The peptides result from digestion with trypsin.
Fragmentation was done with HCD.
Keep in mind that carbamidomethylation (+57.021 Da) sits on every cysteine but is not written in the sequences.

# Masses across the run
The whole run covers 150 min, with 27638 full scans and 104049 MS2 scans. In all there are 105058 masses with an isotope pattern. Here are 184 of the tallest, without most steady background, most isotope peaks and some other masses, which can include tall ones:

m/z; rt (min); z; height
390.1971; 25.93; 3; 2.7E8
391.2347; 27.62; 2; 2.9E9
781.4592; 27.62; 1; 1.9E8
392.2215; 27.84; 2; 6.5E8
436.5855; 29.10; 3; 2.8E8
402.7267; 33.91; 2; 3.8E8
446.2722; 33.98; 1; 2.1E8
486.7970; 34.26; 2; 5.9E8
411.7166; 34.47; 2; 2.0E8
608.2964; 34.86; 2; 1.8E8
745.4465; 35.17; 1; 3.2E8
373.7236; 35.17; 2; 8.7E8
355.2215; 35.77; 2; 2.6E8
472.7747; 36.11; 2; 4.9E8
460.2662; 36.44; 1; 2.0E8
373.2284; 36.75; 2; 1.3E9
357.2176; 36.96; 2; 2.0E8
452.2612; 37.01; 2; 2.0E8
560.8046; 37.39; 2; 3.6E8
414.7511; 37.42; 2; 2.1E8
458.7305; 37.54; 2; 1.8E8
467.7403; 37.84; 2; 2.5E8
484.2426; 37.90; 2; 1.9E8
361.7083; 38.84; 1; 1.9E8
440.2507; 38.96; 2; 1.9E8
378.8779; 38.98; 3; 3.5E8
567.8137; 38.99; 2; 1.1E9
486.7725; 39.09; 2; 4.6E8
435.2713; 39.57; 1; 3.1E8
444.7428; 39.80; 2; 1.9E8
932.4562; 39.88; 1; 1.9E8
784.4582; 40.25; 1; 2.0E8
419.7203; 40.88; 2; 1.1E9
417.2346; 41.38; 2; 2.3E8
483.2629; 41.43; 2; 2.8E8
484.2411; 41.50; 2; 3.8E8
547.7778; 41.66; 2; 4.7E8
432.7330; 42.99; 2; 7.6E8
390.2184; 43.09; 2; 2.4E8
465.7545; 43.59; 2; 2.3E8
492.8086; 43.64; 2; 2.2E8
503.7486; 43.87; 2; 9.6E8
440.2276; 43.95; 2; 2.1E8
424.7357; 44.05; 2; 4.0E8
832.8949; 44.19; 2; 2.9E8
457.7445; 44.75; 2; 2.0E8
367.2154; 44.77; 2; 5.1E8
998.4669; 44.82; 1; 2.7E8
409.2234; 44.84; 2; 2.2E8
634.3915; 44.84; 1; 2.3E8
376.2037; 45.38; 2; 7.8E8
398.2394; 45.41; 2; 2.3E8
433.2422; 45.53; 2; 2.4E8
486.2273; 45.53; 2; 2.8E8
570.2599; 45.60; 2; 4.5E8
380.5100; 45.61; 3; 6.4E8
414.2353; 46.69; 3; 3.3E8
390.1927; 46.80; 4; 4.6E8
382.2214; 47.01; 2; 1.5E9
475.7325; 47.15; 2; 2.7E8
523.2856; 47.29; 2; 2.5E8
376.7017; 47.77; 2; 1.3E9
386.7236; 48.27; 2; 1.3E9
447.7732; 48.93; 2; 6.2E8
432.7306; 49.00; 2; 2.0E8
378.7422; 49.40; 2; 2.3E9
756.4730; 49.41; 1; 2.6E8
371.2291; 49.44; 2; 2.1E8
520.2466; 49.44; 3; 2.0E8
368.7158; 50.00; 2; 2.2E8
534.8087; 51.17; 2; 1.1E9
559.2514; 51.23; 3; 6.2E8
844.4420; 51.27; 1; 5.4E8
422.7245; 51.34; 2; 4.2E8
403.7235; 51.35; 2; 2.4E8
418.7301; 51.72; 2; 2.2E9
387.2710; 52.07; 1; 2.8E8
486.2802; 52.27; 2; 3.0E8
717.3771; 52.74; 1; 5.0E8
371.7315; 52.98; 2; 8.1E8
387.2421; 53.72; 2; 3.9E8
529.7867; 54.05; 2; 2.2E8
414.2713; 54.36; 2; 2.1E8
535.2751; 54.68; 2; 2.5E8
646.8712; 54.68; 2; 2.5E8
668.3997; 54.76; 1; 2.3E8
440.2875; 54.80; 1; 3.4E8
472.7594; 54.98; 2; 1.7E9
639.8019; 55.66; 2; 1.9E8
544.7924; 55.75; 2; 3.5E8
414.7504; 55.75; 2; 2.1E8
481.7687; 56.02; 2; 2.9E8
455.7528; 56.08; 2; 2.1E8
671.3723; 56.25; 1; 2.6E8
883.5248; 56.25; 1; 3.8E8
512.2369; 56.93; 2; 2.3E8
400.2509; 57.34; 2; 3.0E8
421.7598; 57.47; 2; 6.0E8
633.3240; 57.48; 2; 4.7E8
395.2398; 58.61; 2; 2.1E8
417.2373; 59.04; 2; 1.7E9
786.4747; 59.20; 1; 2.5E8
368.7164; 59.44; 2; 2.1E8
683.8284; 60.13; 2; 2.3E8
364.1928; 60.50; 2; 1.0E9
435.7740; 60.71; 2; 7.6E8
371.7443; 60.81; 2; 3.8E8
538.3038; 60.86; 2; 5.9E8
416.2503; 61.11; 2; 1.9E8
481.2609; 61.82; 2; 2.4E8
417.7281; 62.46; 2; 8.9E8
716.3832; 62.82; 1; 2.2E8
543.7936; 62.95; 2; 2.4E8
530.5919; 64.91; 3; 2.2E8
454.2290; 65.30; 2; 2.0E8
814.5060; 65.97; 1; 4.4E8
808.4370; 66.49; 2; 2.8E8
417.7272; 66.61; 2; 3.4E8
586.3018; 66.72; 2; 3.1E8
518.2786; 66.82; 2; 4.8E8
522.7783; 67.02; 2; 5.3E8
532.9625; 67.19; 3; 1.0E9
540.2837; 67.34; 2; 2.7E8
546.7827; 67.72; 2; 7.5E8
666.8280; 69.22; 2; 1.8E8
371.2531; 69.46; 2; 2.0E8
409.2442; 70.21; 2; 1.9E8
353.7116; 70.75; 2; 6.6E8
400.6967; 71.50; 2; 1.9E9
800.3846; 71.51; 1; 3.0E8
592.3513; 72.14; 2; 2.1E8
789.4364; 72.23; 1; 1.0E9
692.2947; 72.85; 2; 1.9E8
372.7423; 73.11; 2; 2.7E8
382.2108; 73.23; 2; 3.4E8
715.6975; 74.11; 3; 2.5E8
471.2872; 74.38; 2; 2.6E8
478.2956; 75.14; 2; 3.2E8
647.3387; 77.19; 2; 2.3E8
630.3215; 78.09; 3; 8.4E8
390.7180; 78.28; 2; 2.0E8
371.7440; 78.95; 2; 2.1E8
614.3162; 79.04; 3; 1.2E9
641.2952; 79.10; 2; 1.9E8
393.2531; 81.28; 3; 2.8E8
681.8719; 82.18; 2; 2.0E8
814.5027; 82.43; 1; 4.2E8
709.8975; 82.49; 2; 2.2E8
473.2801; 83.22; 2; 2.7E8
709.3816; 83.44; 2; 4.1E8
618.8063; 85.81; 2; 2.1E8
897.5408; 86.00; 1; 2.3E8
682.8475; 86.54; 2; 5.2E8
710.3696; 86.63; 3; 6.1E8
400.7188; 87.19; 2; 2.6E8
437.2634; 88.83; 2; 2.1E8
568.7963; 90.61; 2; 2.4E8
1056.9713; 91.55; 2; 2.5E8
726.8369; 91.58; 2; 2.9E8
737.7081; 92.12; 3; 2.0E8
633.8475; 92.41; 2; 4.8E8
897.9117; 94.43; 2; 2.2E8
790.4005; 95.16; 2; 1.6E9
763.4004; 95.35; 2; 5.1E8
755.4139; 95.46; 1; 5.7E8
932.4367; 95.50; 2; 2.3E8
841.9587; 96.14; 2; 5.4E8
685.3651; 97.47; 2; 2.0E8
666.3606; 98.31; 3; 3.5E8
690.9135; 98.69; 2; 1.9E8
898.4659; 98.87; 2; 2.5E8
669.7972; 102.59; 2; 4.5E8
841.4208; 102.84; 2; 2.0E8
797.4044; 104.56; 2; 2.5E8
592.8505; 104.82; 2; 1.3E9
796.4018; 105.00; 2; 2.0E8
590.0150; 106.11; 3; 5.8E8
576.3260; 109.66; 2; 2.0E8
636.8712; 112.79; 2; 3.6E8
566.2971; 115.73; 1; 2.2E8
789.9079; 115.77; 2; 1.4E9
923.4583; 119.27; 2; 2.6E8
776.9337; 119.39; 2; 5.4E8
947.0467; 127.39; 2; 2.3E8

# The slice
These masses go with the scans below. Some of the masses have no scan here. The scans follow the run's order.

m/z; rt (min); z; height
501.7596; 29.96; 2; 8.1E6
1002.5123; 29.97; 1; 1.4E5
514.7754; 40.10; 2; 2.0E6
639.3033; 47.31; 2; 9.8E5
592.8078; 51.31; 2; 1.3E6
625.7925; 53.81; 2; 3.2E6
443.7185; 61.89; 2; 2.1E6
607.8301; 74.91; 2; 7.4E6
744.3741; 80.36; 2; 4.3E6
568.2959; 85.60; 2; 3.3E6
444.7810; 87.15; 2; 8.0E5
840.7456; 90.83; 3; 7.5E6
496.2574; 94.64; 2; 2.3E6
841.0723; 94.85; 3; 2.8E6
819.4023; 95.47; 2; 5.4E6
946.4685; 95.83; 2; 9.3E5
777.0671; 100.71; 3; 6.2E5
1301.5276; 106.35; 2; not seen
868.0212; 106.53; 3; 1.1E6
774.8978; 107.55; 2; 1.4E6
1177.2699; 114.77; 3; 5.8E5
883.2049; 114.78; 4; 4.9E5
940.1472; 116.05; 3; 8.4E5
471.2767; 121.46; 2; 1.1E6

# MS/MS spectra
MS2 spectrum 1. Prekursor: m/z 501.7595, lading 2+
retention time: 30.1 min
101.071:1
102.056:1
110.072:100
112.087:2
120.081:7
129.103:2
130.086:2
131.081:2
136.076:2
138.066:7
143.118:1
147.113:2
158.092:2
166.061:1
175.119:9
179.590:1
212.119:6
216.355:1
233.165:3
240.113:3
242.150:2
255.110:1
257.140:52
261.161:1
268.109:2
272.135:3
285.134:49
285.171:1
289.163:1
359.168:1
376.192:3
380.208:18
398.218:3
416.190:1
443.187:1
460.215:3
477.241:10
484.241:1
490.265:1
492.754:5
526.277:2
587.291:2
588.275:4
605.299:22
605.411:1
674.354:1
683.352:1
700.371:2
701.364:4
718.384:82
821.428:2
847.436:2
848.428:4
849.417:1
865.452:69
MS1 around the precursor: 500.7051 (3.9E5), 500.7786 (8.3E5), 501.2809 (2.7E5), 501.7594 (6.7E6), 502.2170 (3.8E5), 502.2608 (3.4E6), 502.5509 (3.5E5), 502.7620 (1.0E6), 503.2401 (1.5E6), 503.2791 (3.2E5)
What each peak is:
imm(Q): 101.071
imm(H): 110.072
imm(R-NH3): 112.087
imm(F): 120.081
y1-NH3+: 158.092
y1+: 175.119
int(FL-CO): 233.165
int(LQ): 242.150
a2+: 257.140
int(FL): 261.161
y2-NH3+: 272.135
b2+: 285.134
y2+: 289.163
y3-NH3+: 359.168
y3+: 376.192
b3-H2O+: 380.208
b3+: 398.218
y4-NH3+: 460.215
y4+: 477.241
int(FLQT): 490.265
parent-H2O++: 492.754
b4+: 526.277
y5-H2O+: 587.291
y5-NH3+: 588.275
y5+: 605.299
y6-H2O+: 700.371
y6-NH3+: 701.364
y6+: 718.384
y7-H2O+: 847.436
y7-NH3+: 848.428
y7+: 865.452
Call: HFLQTSNR (99%)

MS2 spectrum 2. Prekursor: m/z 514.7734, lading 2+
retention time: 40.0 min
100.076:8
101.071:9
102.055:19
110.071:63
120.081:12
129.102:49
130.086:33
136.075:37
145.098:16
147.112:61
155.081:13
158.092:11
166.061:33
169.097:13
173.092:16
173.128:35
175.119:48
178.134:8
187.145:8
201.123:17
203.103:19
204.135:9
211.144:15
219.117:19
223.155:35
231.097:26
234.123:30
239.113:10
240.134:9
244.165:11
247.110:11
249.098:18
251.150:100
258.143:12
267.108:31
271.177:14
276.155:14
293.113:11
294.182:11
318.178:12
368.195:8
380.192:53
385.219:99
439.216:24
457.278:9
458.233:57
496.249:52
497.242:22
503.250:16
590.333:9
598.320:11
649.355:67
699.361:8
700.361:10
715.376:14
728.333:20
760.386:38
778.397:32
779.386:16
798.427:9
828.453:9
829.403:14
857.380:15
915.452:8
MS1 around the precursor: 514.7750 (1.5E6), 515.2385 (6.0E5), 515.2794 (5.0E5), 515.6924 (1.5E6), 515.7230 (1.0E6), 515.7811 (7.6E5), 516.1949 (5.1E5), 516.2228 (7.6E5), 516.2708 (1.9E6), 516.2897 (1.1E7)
What each peak is:
imm(E): 102.055
imm(H): 110.071
y1-H2O+: 129.102
y1-NH3+: 130.086
imm(Y): 136.075
y1+: 147.112
int(PL): 211.144
a2+: 223.155
int(HE-CO): 239.113
int(HE-H2O): 249.098
b2+: 251.150
y2-H2O+: 258.143
int(HE): 267.108
y2+: 276.155
int(YE): 293.113
b6-H2O++: 368.195
b3+: 380.192
y3+: 439.216
y7++: 458.233
int(EPLY): 503.250
b5+: 590.333
y5+: 649.355
y6-H2O+: 760.386
y6+: 778.397
y7+: 915.452
Call: LHEPLYEK (99%)

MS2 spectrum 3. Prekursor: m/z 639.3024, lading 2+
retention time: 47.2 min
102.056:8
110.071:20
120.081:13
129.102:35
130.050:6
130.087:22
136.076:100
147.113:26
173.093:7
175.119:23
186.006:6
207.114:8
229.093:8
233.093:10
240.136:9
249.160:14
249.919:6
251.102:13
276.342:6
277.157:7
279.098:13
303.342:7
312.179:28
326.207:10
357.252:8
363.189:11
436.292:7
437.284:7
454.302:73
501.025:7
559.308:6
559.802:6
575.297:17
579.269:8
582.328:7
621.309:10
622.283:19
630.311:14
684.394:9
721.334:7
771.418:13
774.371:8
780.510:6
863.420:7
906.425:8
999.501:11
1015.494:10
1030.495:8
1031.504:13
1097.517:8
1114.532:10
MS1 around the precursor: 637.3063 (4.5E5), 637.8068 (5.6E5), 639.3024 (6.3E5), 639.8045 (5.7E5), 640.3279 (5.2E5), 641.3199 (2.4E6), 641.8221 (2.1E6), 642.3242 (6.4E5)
What each peak is:
imm(E): 102.056
y1-H2O+: 129.102
y1-NH3+: 130.087
imm(Y): 136.076
y1+: 147.113
int(NN): 229.093
a2+: 251.102
b2+: 279.098
y3+: 357.252
y4-H2O+: 436.292
y4-NH3+: 437.284
y4+: 454.302
y6+: 684.394
y7+: 771.418
y9+: 999.501
y10-NH3+: 1097.517
y10+: 1114.532
Call: YDNNSTEPPLK (99%)

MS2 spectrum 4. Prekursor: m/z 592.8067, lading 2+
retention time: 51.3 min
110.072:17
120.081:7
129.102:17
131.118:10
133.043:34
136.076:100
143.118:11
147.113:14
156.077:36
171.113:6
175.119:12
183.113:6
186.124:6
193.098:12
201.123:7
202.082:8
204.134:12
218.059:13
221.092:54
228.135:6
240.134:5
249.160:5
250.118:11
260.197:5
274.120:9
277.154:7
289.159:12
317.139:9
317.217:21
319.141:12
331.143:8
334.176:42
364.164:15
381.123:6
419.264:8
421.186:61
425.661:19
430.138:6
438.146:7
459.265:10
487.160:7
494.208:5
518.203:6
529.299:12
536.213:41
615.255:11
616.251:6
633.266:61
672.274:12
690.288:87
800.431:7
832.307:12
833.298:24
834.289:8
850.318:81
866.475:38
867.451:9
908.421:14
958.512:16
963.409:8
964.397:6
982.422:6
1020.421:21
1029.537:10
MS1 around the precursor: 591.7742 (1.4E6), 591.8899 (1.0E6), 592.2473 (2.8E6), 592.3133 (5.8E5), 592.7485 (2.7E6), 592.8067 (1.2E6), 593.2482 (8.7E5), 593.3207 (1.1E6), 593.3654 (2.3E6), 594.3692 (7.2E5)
What each peak is: no assignments
Call: no confident match

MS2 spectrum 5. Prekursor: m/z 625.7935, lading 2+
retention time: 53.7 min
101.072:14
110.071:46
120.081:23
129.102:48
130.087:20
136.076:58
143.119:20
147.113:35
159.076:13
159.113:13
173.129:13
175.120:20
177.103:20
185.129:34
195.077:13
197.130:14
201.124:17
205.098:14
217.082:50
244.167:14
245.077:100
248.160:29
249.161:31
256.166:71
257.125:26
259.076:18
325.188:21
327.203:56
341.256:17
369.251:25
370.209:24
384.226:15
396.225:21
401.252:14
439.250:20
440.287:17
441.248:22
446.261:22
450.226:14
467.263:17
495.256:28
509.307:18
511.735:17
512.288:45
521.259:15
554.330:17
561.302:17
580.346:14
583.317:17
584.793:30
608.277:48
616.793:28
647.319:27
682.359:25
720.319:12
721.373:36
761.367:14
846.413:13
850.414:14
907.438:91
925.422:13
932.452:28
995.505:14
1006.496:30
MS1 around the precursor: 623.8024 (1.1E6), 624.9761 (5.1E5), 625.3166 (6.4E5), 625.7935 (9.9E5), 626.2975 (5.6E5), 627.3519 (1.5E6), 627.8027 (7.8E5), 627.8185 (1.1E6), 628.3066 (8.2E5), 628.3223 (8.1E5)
What each peak is:
y1-H2O+: 129.102
y1-NH3+: 130.087
y1+: 147.113
a2+: 217.082
b2+: 245.077
y2+: 248.160
y4+: 450.226
y5+: 521.259
y6+: 608.277
parent-H2O++: 616.793
y7+: 721.373
y8+: 850.414
y9+: 907.438
y10+: 1006.496
Call: DEVGELSASDTK (99%)

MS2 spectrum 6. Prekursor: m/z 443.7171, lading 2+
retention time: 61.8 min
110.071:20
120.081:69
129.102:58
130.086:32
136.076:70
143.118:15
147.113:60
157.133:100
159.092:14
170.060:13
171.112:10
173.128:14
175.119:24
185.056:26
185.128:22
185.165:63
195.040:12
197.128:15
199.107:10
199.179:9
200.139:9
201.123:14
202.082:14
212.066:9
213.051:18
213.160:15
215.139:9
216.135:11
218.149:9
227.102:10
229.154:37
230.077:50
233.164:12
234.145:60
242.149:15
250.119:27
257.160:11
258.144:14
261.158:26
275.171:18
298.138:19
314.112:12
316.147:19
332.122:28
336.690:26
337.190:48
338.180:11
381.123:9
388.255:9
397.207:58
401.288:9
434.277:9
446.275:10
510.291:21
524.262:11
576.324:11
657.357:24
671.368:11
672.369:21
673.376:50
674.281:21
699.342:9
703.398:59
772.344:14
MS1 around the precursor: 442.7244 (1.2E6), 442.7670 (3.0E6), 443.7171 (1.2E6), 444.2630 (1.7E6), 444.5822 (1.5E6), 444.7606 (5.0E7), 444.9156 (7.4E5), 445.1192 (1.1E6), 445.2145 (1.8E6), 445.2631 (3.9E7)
What each peak is:
imm(F): 120.081
y1-H2O+: 129.102
y1-NH3+: 130.086
imm(Y): 136.076
y1+: 147.113
a2+: 202.082
b2-H2O+: 212.066
b2-NH3+: 213.051
y2-H2O+: 216.135
b2+: 230.077
y2+: 234.145
y3+: 397.207
y4+: 510.291
y5+: 657.357
Call: DNFLYSK (99%)

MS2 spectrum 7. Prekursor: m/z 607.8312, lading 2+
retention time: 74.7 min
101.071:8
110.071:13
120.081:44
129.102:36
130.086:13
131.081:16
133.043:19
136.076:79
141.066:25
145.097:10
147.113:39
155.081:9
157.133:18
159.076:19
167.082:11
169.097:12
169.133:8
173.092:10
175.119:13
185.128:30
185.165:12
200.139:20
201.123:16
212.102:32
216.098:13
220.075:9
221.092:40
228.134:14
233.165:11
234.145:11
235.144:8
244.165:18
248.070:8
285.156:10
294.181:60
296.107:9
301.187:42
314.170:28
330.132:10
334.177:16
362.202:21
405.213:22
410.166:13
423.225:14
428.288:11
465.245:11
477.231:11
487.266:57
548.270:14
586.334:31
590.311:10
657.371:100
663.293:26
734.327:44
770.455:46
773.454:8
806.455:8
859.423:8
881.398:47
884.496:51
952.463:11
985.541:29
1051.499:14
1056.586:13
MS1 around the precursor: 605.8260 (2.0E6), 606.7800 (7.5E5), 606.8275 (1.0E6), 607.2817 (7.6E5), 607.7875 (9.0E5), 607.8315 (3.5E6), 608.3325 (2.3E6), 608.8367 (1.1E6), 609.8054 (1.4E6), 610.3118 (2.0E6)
What each peak is:
y1-H2O+: 129.102
y1-NH3+: 130.086
a2+: 131.081
b2-H2O+: 141.066
y1+: 147.113
b2+: 159.076
b3-H2O+: 212.102
y2+: 244.165
y3+: 301.187
y4+: 487.266
y5+: 586.334
y6+: 657.371
y7+: 770.455
y8+: 884.496
y9+: 985.541
y10+: 1056.586
Call: GTATNIAVWGPK (99%)

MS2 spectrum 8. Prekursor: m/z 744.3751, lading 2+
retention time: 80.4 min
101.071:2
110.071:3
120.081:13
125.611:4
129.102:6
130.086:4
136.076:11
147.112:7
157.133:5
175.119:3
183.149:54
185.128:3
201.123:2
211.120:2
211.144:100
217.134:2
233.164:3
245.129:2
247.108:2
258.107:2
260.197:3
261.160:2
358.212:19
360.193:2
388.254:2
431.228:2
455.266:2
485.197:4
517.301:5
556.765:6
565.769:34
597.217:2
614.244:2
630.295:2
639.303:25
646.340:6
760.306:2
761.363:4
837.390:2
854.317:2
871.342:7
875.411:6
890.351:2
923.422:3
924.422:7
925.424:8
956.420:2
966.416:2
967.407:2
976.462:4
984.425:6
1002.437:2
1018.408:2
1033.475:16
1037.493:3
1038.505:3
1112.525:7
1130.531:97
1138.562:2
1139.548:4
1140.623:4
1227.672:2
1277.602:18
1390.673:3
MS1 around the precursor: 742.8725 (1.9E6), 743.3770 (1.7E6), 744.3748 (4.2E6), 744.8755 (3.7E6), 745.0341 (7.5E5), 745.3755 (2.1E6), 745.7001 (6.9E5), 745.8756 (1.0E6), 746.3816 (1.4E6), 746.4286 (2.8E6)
What each peak is:
imm(Q): 101.071
imm(F): 120.081
y1-H2O+: 129.102
y1-NH3+: 130.086
y1+: 147.112
a2+: 183.149
b2+: 211.144
int(FP-CO): 217.134
int(LF-CO): 233.164
int(FP): 245.129
int(EQ): 258.107
y2+: 260.197
int(LF): 261.160
b3+: 358.212
y3+: 388.254
b4+: 455.266
int(PGTND): 485.197
y4+: 517.301
y10-H2O++: 556.765
y10++: 565.769
int(PGTNDE): 614.244
y11-H2O++: 630.295
y11++: 639.303
y5+: 646.340
y6+: 761.363
y7+: 875.411
y8+: 976.462
y9+: 1033.475
y10-H2O+: 1112.525
y10+: 1130.531
y11+: 1277.602
y12+: 1390.673
Call: PLFPGTNDEEQLK (99%)

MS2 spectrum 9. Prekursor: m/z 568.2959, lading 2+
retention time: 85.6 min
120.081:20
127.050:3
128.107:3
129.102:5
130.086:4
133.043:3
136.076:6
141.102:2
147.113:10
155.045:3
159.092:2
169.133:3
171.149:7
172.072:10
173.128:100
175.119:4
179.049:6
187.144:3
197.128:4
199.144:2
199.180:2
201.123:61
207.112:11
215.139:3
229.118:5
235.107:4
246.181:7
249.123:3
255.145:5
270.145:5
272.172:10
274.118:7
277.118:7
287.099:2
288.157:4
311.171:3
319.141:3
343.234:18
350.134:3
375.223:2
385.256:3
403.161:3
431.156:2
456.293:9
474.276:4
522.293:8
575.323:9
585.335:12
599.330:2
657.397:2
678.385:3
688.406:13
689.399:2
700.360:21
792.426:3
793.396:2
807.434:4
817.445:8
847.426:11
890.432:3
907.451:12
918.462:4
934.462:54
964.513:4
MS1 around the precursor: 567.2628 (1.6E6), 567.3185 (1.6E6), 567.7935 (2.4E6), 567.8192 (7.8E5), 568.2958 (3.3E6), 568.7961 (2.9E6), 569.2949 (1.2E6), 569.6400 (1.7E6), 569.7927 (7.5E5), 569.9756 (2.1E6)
What each peak is:
imm(F): 120.081
y1-H2O+: 129.102
y1-NH3+: 130.086
y1+: 147.113
b2-NH3+: 155.045
b2+: 172.072
y2+: 246.181
b3+: 319.141
y3+: 343.234
b4-NH3+: 431.156
y4+: 474.276
y5+: 575.323
y6+: 688.406
y7+: 817.445
y8+: 964.513
Call: GNFEITMPVK (99%)

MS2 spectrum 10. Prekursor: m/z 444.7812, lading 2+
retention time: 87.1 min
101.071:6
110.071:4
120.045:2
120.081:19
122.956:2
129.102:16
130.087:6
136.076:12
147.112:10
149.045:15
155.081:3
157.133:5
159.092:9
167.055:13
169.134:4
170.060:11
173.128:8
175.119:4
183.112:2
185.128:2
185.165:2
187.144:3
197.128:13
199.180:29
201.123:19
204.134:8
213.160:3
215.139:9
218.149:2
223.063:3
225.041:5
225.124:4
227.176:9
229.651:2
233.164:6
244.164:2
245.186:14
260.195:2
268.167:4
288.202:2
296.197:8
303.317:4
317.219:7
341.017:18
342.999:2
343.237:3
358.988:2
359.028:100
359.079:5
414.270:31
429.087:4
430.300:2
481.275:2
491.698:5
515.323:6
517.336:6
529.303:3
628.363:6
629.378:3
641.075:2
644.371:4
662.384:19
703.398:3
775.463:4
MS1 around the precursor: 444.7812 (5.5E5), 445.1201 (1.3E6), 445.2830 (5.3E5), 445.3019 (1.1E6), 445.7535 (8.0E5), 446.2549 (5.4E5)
What each peak is:
imm(F): 120.081
y1-H2O+: 129.102
y1-NH3+: 130.087
y1+: 147.112
a2+: 199.180
b2+: 227.176
y2+: 260.195
int(PGL): 268.167
y3+: 317.219
y4+: 414.270
y5+: 515.323
b6+: 629.378
y6-H2O+: 644.371
y6+: 662.384
y7+: 775.463
Call: LLFTPGLK (99%)

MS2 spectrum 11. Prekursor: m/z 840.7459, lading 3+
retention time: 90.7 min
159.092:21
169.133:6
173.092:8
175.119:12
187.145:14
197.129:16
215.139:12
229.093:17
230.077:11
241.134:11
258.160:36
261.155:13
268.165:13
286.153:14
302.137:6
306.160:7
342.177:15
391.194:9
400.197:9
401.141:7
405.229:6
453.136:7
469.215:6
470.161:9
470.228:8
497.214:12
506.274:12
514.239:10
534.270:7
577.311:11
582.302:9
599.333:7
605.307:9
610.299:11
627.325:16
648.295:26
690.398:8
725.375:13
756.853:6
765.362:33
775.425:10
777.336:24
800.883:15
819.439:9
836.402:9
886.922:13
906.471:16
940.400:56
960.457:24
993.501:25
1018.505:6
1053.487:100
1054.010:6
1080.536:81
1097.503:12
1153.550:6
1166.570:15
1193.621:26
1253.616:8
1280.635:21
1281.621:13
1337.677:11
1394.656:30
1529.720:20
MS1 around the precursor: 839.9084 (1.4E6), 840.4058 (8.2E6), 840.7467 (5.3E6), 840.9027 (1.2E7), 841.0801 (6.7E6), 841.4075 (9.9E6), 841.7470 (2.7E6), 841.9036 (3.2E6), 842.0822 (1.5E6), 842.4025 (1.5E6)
What each peak is:
a2+: 187.145
b2-H2O+: 197.129
b2+: 215.139
y2+: 261.155
b3-H2O+: 268.165
int(TAE): 302.137
y4+: 534.270
y5+: 605.307
y13-NH3++: 756.853
y13++: 765.362
y14++: 800.883
y15++: 836.402
y16++: 886.922
y17++: 960.457
y9+: 1018.505
y21++: 1153.550
y13+: 1529.720
Call: ITAESVFTAAPYNHENGIACINK (99%)
Looks chimeric with: DNNGSISSSELATVMR, 2+, precursor 840.90. Ions: y1+ 175.119, b2+ 230.077, y2+ 306.160, b4+ 401.141, y3+ 405.229, y4+ 506.274, y5+ 577.311, y6+ 690.398, y7+ 819.439, y8+ 906.471, y9+ 993.501, y10+ 1080.536, y11+ 1193.621, y13+ 1337.677

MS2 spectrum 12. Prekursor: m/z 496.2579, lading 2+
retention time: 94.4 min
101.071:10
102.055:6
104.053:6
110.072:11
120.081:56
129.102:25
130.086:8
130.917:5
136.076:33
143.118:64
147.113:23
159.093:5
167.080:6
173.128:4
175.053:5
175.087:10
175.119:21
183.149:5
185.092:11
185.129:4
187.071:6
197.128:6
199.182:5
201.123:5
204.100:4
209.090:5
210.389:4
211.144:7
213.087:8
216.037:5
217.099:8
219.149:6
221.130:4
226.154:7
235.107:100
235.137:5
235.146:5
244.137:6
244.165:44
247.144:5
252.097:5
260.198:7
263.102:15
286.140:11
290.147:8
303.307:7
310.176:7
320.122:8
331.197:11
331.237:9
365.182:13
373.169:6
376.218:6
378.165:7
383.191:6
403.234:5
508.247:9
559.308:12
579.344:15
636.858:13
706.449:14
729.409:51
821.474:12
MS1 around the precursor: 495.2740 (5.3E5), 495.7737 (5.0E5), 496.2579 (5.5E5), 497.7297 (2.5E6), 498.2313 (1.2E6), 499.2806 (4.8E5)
What each peak is:
imm(F): 120.081
y1-H2O+: 129.102
y1-NH3+: 130.086
y1+: 147.113
y2-H2O+: 226.154
a2+: 235.107
y2+: 244.165
b2+: 263.102
int(GID): 286.140
b3+: 320.122
y3+: 331.197
y5+: 559.308
y7+: 729.409
Call: DFGIDLSPK (99%)

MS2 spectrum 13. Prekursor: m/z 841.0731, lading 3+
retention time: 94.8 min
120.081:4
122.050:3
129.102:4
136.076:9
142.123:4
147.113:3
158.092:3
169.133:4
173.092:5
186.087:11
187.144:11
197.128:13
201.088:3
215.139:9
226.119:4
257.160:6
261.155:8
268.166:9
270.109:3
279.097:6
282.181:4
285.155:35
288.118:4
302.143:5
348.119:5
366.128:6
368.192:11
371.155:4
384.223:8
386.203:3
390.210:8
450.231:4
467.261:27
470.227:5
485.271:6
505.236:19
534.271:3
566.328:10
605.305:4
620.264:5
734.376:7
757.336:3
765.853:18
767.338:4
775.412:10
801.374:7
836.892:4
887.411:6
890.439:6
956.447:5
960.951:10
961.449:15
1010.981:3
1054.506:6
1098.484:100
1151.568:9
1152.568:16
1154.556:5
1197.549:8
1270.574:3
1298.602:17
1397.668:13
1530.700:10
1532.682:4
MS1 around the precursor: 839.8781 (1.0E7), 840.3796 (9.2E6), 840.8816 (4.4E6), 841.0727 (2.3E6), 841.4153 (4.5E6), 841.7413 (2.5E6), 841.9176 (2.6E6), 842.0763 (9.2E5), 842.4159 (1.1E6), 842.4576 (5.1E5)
Compared with scan 11, this peptide measures about 0.98 Da heavier. Shared peaks include scan 11's b2+, y2+, y4+ and y5+. Moved by the same mass, divided by the ion's charge: scan 11's y13+ to 1530.700, y13++ to 765.853, y14++ to 801.374, y15++ to 836.892, y16++ to 887.411.
What each peak is:
imm(F): 120.081
y1-H2O+: 129.102
imm(Y): 136.076
y1+: 147.113
a2+: 187.144
b2-H2O+: 197.128
b2+: 215.139
y2+: 261.155
b3-H2O+: 268.166
int(AES-H2O): 270.109
int(AES): 288.118
y4+: 534.271
y5+: 605.305
y13-NH3++: 757.336
y13++: 765.853
y7+: 775.412
y14++: 801.374
y15++: 836.892
y16++: 887.411
y8+: 890.439
y17++: 960.951
y17++ M+1: 961.449
y11+: 1270.574
y13+: 1530.700
Call: ITAESVFTAAPYNHEN[+0.9840]GIACINK (98%)

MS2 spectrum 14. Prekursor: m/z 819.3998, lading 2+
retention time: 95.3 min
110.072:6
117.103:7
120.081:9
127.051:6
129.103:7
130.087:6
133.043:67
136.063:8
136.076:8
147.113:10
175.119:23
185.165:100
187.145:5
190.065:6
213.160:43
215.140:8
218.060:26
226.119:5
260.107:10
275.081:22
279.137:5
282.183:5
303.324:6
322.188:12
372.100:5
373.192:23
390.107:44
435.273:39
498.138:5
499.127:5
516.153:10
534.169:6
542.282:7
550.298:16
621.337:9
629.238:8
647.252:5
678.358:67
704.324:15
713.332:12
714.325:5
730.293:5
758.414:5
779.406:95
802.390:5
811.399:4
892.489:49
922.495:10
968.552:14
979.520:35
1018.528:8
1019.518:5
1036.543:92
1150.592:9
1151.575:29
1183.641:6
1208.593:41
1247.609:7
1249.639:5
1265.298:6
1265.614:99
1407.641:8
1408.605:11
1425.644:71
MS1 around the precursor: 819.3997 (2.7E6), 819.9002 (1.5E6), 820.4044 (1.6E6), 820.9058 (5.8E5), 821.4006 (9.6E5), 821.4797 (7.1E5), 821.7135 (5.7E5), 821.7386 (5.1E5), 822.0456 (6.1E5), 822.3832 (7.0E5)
What each peak is:
imm(F): 120.081
imm(C(cam)): 133.043
y1+: 175.119
a2+: 185.165
int(LT-CO): 187.145
int(CG-CO): 190.065
b2+: 213.160
int(LT): 215.140
int(CG): 218.060
int(VC): 260.107
int(CGG): 275.081
y2+: 322.188
b3+: 373.192
int(CGGD): 390.107
y3+: 435.273
y4+: 550.298
y5+: 621.337
y6+: 678.358
y14-H2O++: 704.324
y14++: 713.332
y7+: 779.406
y8+: 892.489
y9+: 979.520
y10-H2O+: 1018.528
y10-NH3+: 1019.518
y10+: 1036.543
y11+: 1151.575
y12+: 1208.593
y13-H2O+: 1247.609
y13+: 1265.614
y14-H2O+: 1407.641
y14+: 1425.644
Call: IVCGGDGSLTGADLFR (99%)

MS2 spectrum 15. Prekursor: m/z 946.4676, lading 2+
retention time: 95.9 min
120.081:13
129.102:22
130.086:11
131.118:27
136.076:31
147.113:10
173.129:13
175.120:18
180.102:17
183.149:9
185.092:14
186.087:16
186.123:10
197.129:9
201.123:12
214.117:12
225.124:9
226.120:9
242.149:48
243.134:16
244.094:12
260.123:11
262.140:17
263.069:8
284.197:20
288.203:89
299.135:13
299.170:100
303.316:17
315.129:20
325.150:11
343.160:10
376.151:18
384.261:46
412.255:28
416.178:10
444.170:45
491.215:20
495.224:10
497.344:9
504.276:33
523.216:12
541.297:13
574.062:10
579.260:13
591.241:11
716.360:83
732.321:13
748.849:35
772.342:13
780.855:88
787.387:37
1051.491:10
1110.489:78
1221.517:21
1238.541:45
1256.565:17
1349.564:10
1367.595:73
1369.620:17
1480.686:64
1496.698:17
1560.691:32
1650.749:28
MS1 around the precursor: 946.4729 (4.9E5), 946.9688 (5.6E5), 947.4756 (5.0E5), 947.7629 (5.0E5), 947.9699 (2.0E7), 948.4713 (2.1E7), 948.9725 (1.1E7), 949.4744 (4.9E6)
What each peak is:
imm(Y): 136.076
y1+: 175.120
int(QG): 186.087
b2-NH3+: 225.124
b2+: 242.149
int(LE): 243.134
int(GIL): 284.197
y2+: 288.203
b3+: 299.170
a4+: 384.261
b4+: 412.255
y4+: 504.276
y6+: 716.360
y12-NH3++: 732.321
y7+: 787.387
y9+: 1110.489
y10-NH3+: 1221.517
y10+: 1238.541
y11-H2O+: 1349.564
y11+: 1367.595
y12+: 1480.686
y14+: 1650.749
Call: LQGILEQYCAPDTDIR (99%)

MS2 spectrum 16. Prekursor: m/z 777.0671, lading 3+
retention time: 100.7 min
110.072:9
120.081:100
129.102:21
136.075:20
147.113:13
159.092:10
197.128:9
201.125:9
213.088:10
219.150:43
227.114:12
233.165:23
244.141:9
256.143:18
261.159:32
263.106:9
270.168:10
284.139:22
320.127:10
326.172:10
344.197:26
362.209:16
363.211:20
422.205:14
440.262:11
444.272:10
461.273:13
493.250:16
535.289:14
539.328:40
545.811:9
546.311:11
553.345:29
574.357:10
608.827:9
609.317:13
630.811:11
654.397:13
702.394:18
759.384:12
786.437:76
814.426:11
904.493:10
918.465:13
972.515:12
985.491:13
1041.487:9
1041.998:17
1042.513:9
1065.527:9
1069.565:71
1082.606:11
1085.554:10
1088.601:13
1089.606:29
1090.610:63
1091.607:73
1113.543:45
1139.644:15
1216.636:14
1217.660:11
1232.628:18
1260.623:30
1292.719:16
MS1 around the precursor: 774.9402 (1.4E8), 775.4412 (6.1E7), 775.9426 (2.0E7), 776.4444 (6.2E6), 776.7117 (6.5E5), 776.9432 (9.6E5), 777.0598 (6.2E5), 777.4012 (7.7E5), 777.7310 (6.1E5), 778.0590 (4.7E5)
What each peak is:
imm(F): 120.081
y1-H2O+: 129.102
y1+: 147.113
imm(W): 159.092
int(PV): 197.128
int(TV): 201.125
int(PD): 213.088
b2-NH3+: 227.114
b2+: 244.141
int(PW-CO): 256.143
y2+: 261.159
int(PW): 284.139
int(PDI): 326.172
b4+: 440.262
y4+: 461.273
b9++: 493.250
y9++: 535.289
b5+: 553.345
y5+: 574.357
y10++: 608.827
b11++: 630.811
b6+: 654.397
y7+: 786.437
b7+: 814.426
y8+: 972.515
b9+: 985.491
y9+: 1069.565
a10+: 1085.554
b10+: 1113.543
y10+: 1216.636
a11+: 1232.628
b11+: 1260.623
Call: SRPVITCNGQFPWPDITVNK (99%)

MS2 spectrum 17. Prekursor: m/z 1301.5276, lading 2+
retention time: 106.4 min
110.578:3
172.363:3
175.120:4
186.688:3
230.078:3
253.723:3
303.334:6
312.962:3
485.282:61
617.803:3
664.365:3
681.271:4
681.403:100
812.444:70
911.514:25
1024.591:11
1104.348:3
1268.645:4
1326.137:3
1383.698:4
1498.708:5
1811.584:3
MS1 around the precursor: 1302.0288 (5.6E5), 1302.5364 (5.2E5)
What each peak is:
y1+: 175.120
b2+: 230.078
y4+: 485.282
y6-NH3+: 664.365
y6+: 681.403
y7+: 812.444
y8+: 911.514
y9+: 1024.591
b10+: 1104.348
y11+: 1268.645
y12+: 1383.698
y13+: 1498.708
Call: DNNNGDDDDEDDDEIVMPVPNVR (90%)

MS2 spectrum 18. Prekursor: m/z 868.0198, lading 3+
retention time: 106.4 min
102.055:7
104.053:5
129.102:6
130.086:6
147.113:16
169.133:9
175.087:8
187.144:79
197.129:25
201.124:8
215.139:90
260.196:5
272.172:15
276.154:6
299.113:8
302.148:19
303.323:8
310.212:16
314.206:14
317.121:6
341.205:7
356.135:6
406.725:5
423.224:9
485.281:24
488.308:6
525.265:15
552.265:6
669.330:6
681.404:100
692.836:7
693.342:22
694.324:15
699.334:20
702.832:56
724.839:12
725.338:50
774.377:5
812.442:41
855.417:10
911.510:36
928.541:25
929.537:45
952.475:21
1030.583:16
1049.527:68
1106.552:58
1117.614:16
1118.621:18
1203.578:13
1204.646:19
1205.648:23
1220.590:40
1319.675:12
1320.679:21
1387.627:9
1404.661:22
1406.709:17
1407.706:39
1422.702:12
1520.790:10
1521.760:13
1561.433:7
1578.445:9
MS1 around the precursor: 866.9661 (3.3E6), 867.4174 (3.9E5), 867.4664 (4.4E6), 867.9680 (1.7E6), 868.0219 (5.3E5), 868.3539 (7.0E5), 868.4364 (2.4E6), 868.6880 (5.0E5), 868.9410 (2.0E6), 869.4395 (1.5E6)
The same neutral mass as scan 17, in a different charge state and at about the same time. Recurring here: that scan's y4+, y6+, y7+ and y8+.
What each peak is:
imm(E): 102.055
imm(M): 104.053
y6++: 341.205
y7++: 406.725
y4+: 485.281
y6+: 681.404
y7+: 812.442
y8+: 911.510
b14-NH3+: 1561.433
b14+: 1578.445
Call: DNNNGDDDDEDDDEIVMPVPNVR (60%)

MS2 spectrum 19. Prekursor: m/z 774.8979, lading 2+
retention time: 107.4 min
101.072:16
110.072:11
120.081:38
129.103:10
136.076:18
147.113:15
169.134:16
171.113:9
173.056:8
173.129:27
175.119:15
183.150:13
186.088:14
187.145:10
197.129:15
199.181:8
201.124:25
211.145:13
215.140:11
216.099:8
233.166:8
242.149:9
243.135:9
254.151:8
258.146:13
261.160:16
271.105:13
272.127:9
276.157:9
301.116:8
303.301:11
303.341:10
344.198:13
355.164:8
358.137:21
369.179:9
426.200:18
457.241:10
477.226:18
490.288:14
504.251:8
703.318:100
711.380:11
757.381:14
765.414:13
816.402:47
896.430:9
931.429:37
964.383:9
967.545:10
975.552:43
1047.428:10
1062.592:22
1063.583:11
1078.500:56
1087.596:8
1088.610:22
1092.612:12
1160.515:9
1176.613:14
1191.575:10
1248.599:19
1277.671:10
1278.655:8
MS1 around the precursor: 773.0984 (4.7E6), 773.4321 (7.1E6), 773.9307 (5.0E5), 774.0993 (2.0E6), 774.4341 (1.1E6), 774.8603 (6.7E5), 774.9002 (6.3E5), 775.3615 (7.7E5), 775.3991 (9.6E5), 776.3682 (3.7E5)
What each peak is:
imm(Q): 101.072
imm(F): 120.081
y1-H2O+: 129.103
y1+: 147.113
b2+: 173.056
y2-H2O+: 258.146
b3+: 272.127
y2+: 276.157
b4-H2O+: 355.164
y4+: 490.288
y6+: 765.414
y8+: 975.552
y9+: 1062.592
y10+: 1176.613
y11+: 1277.671
Call: N[+0.9840]GVTNSPLFQTIEK (98%)

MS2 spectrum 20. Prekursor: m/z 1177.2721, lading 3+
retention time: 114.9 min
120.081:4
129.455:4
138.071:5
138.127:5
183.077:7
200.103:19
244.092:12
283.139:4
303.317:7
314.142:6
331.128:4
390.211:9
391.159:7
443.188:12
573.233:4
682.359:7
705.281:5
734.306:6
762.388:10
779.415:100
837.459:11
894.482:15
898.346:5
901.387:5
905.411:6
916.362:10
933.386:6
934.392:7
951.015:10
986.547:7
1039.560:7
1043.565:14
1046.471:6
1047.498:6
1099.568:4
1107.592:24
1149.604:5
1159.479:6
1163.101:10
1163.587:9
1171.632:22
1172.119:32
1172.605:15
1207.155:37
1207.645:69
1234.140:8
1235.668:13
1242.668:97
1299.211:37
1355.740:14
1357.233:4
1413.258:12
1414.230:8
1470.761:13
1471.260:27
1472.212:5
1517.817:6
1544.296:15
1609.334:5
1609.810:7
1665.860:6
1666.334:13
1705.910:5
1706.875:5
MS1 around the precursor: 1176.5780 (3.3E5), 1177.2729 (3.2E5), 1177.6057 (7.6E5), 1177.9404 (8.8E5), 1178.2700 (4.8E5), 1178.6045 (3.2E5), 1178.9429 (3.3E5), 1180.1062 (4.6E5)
What each peak is:
imm(F): 120.081
b2-NH3+: 183.077
b2+: 200.103
int(NE): 244.092
int(PNA): 283.139
b3+: 314.142
y7++: 390.211
int(NEF): 391.159
b4+: 443.188
b5-NH3+: 573.233
y6+: 682.359
b6+: 705.281
y7-NH3+: 762.388
y7+: 779.415
y15++: 837.459
y16++: 894.482
b8-NH3+: 916.362
b8+: 933.386
y17++: 951.015
y18++: 986.547
y9+: 1039.560
y19++: 1043.565
b9+: 1046.471
y20++: 1107.592
y21-NH3++: 1163.101
y21++: 1171.632
y22++: 1207.155
y23-NH3++: 1234.140
y11+: 1235.668
y23++: 1242.668
y24++: 1299.211
y25++: 1355.740
y26++: 1413.258
y27++: 1470.761
y27++ M+1: 1471.260
y14+: 1517.817
y28++: 1544.296
y30++: 1665.860
Call: AQNEFDDLIAAQQNAINRPNAPVFIPPPAQNR (99%)

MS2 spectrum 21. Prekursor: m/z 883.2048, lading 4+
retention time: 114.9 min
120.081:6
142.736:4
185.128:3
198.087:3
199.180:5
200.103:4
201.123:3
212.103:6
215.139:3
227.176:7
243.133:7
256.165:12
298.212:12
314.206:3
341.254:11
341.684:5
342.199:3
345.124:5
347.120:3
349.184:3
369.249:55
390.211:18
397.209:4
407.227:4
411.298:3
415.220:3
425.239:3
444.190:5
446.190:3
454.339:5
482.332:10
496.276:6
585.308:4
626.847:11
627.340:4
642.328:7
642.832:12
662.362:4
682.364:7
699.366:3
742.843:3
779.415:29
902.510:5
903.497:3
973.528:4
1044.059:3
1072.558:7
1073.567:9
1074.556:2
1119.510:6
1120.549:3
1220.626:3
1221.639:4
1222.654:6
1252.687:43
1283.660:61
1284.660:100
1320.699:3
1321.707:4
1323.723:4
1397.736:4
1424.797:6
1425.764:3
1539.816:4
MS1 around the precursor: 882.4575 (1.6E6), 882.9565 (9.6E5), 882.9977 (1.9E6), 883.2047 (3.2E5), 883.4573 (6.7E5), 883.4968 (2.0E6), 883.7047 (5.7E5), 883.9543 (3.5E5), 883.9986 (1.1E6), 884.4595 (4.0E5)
The same neutral mass as scan 20, in a different charge state and at about the same time. The peaks in common include scan 20's b2+, y6+, y7+ and y7++.
What each peak is:
imm(F): 120.081
b2+: 200.103
y6++: 341.684
y7++: 390.211
y5+: 585.308
y6+: 682.364
y7+: 779.415
Call: AQNEFDDLIAAQQNAINRPNAPVFIPPPAQNR (60%)

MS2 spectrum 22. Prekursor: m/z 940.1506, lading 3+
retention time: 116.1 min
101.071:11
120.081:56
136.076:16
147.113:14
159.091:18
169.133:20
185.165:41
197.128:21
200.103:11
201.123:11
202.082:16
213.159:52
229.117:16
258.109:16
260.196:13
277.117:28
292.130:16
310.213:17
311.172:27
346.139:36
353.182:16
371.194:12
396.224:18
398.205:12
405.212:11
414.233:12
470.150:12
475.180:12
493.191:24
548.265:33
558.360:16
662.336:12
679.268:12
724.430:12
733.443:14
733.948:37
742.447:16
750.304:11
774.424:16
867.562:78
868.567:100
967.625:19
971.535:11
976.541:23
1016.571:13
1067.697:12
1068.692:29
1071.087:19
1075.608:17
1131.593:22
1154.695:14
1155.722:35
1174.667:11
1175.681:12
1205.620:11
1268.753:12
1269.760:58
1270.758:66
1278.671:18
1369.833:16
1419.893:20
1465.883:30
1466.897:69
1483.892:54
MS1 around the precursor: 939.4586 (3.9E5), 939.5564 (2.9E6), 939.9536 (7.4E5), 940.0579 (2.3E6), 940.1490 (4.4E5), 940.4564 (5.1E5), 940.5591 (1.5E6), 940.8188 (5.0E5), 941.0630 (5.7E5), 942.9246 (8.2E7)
What each peak is:
imm(Q): 101.071
imm(F): 120.081
y1+: 147.113
imm(W): 159.091
y2+: 260.196
int(PVI): 310.213
b3-H2O+: 346.139
b4-H2O+: 475.180
b4+: 493.191
b5+: 679.268
y14-H2O++: 733.443
y14++: 742.447
b6+: 750.304
y9+: 976.541
y10+: 1075.608
y11+: 1174.667
y11+ M+1: 1175.681
y12-H2O+: 1269.760
y12-NH3+: 1270.758
y14-CH4SO+: 1419.893
y14-H2O+: 1465.883
y14+: 1483.892
Call: DTFEWAQENDVPVIVVSSGM[+15.9949]KPIIK (90%)

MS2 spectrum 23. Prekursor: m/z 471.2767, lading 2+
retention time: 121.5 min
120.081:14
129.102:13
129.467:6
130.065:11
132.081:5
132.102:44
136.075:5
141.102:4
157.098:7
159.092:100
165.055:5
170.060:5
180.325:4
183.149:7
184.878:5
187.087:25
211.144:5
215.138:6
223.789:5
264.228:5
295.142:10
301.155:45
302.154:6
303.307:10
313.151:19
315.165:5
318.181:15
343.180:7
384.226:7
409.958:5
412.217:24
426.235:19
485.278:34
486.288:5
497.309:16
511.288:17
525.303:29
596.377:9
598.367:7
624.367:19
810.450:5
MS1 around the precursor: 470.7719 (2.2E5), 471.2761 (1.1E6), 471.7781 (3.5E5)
What each peak is:
y1+: 132.102
imm(W): 159.092
a2+: 183.149
b2+: 211.144
int(PSQ-H2O): 295.142
int(PSQ): 313.151
int(SQV): 315.165
y2+: 318.181
int(PSQV): 412.217
b4+: 426.235
a5+: 497.309
int(PSQVV): 511.288
b5+: 525.303
a6+: 596.377
b6+: 624.367
b7+: 810.450
Call: LPSQVVWI (98%)

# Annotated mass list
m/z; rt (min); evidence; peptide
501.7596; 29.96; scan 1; HFLQTSNR
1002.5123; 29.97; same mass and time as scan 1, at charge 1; HFLQTSNR
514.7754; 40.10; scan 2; LHEPLYEK
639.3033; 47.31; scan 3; YDNNSTEPPLK
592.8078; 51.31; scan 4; unknown
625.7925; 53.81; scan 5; DEVGELSASDTK
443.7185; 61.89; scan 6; DNFLYSK
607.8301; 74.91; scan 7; GTATNIAVWGPK
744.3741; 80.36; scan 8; PLFPGTNDEEQLK
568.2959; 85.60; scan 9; GNFEITMPVK
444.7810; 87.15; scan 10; LLFTPGLK
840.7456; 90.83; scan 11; ITAESVFTAAPYNHENGIACINK
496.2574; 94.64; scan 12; DFGIDLSPK
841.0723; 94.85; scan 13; ITAESVFTAAPYNHEN[+0.9840]GIACINK
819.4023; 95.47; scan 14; IVCGGDGSLTGADLFR
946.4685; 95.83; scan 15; LQGILEQYCAPDTDIR
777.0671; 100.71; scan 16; SRPVITCNGQFPWPDITVNK
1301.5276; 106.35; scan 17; DNNNGDDDDEDDDEIVMPVPNVR
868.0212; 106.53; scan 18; DNNNGDDDDEDDDEIVMPVPNVR (uncertain)
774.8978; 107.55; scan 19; N[+0.9840]GVTNSPLFQTIEK
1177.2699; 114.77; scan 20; AQNEFDDLIAAQQNAINRPNAPVFIPPPAQNR
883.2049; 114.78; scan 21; AQNEFDDLIAAQQNAINRPNAPVFIPPPAQNR (uncertain)
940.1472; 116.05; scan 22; DTFEWAQENDVPVIVVSSGM[+15.9949]KPIIK
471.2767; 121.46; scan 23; LPSQVVWI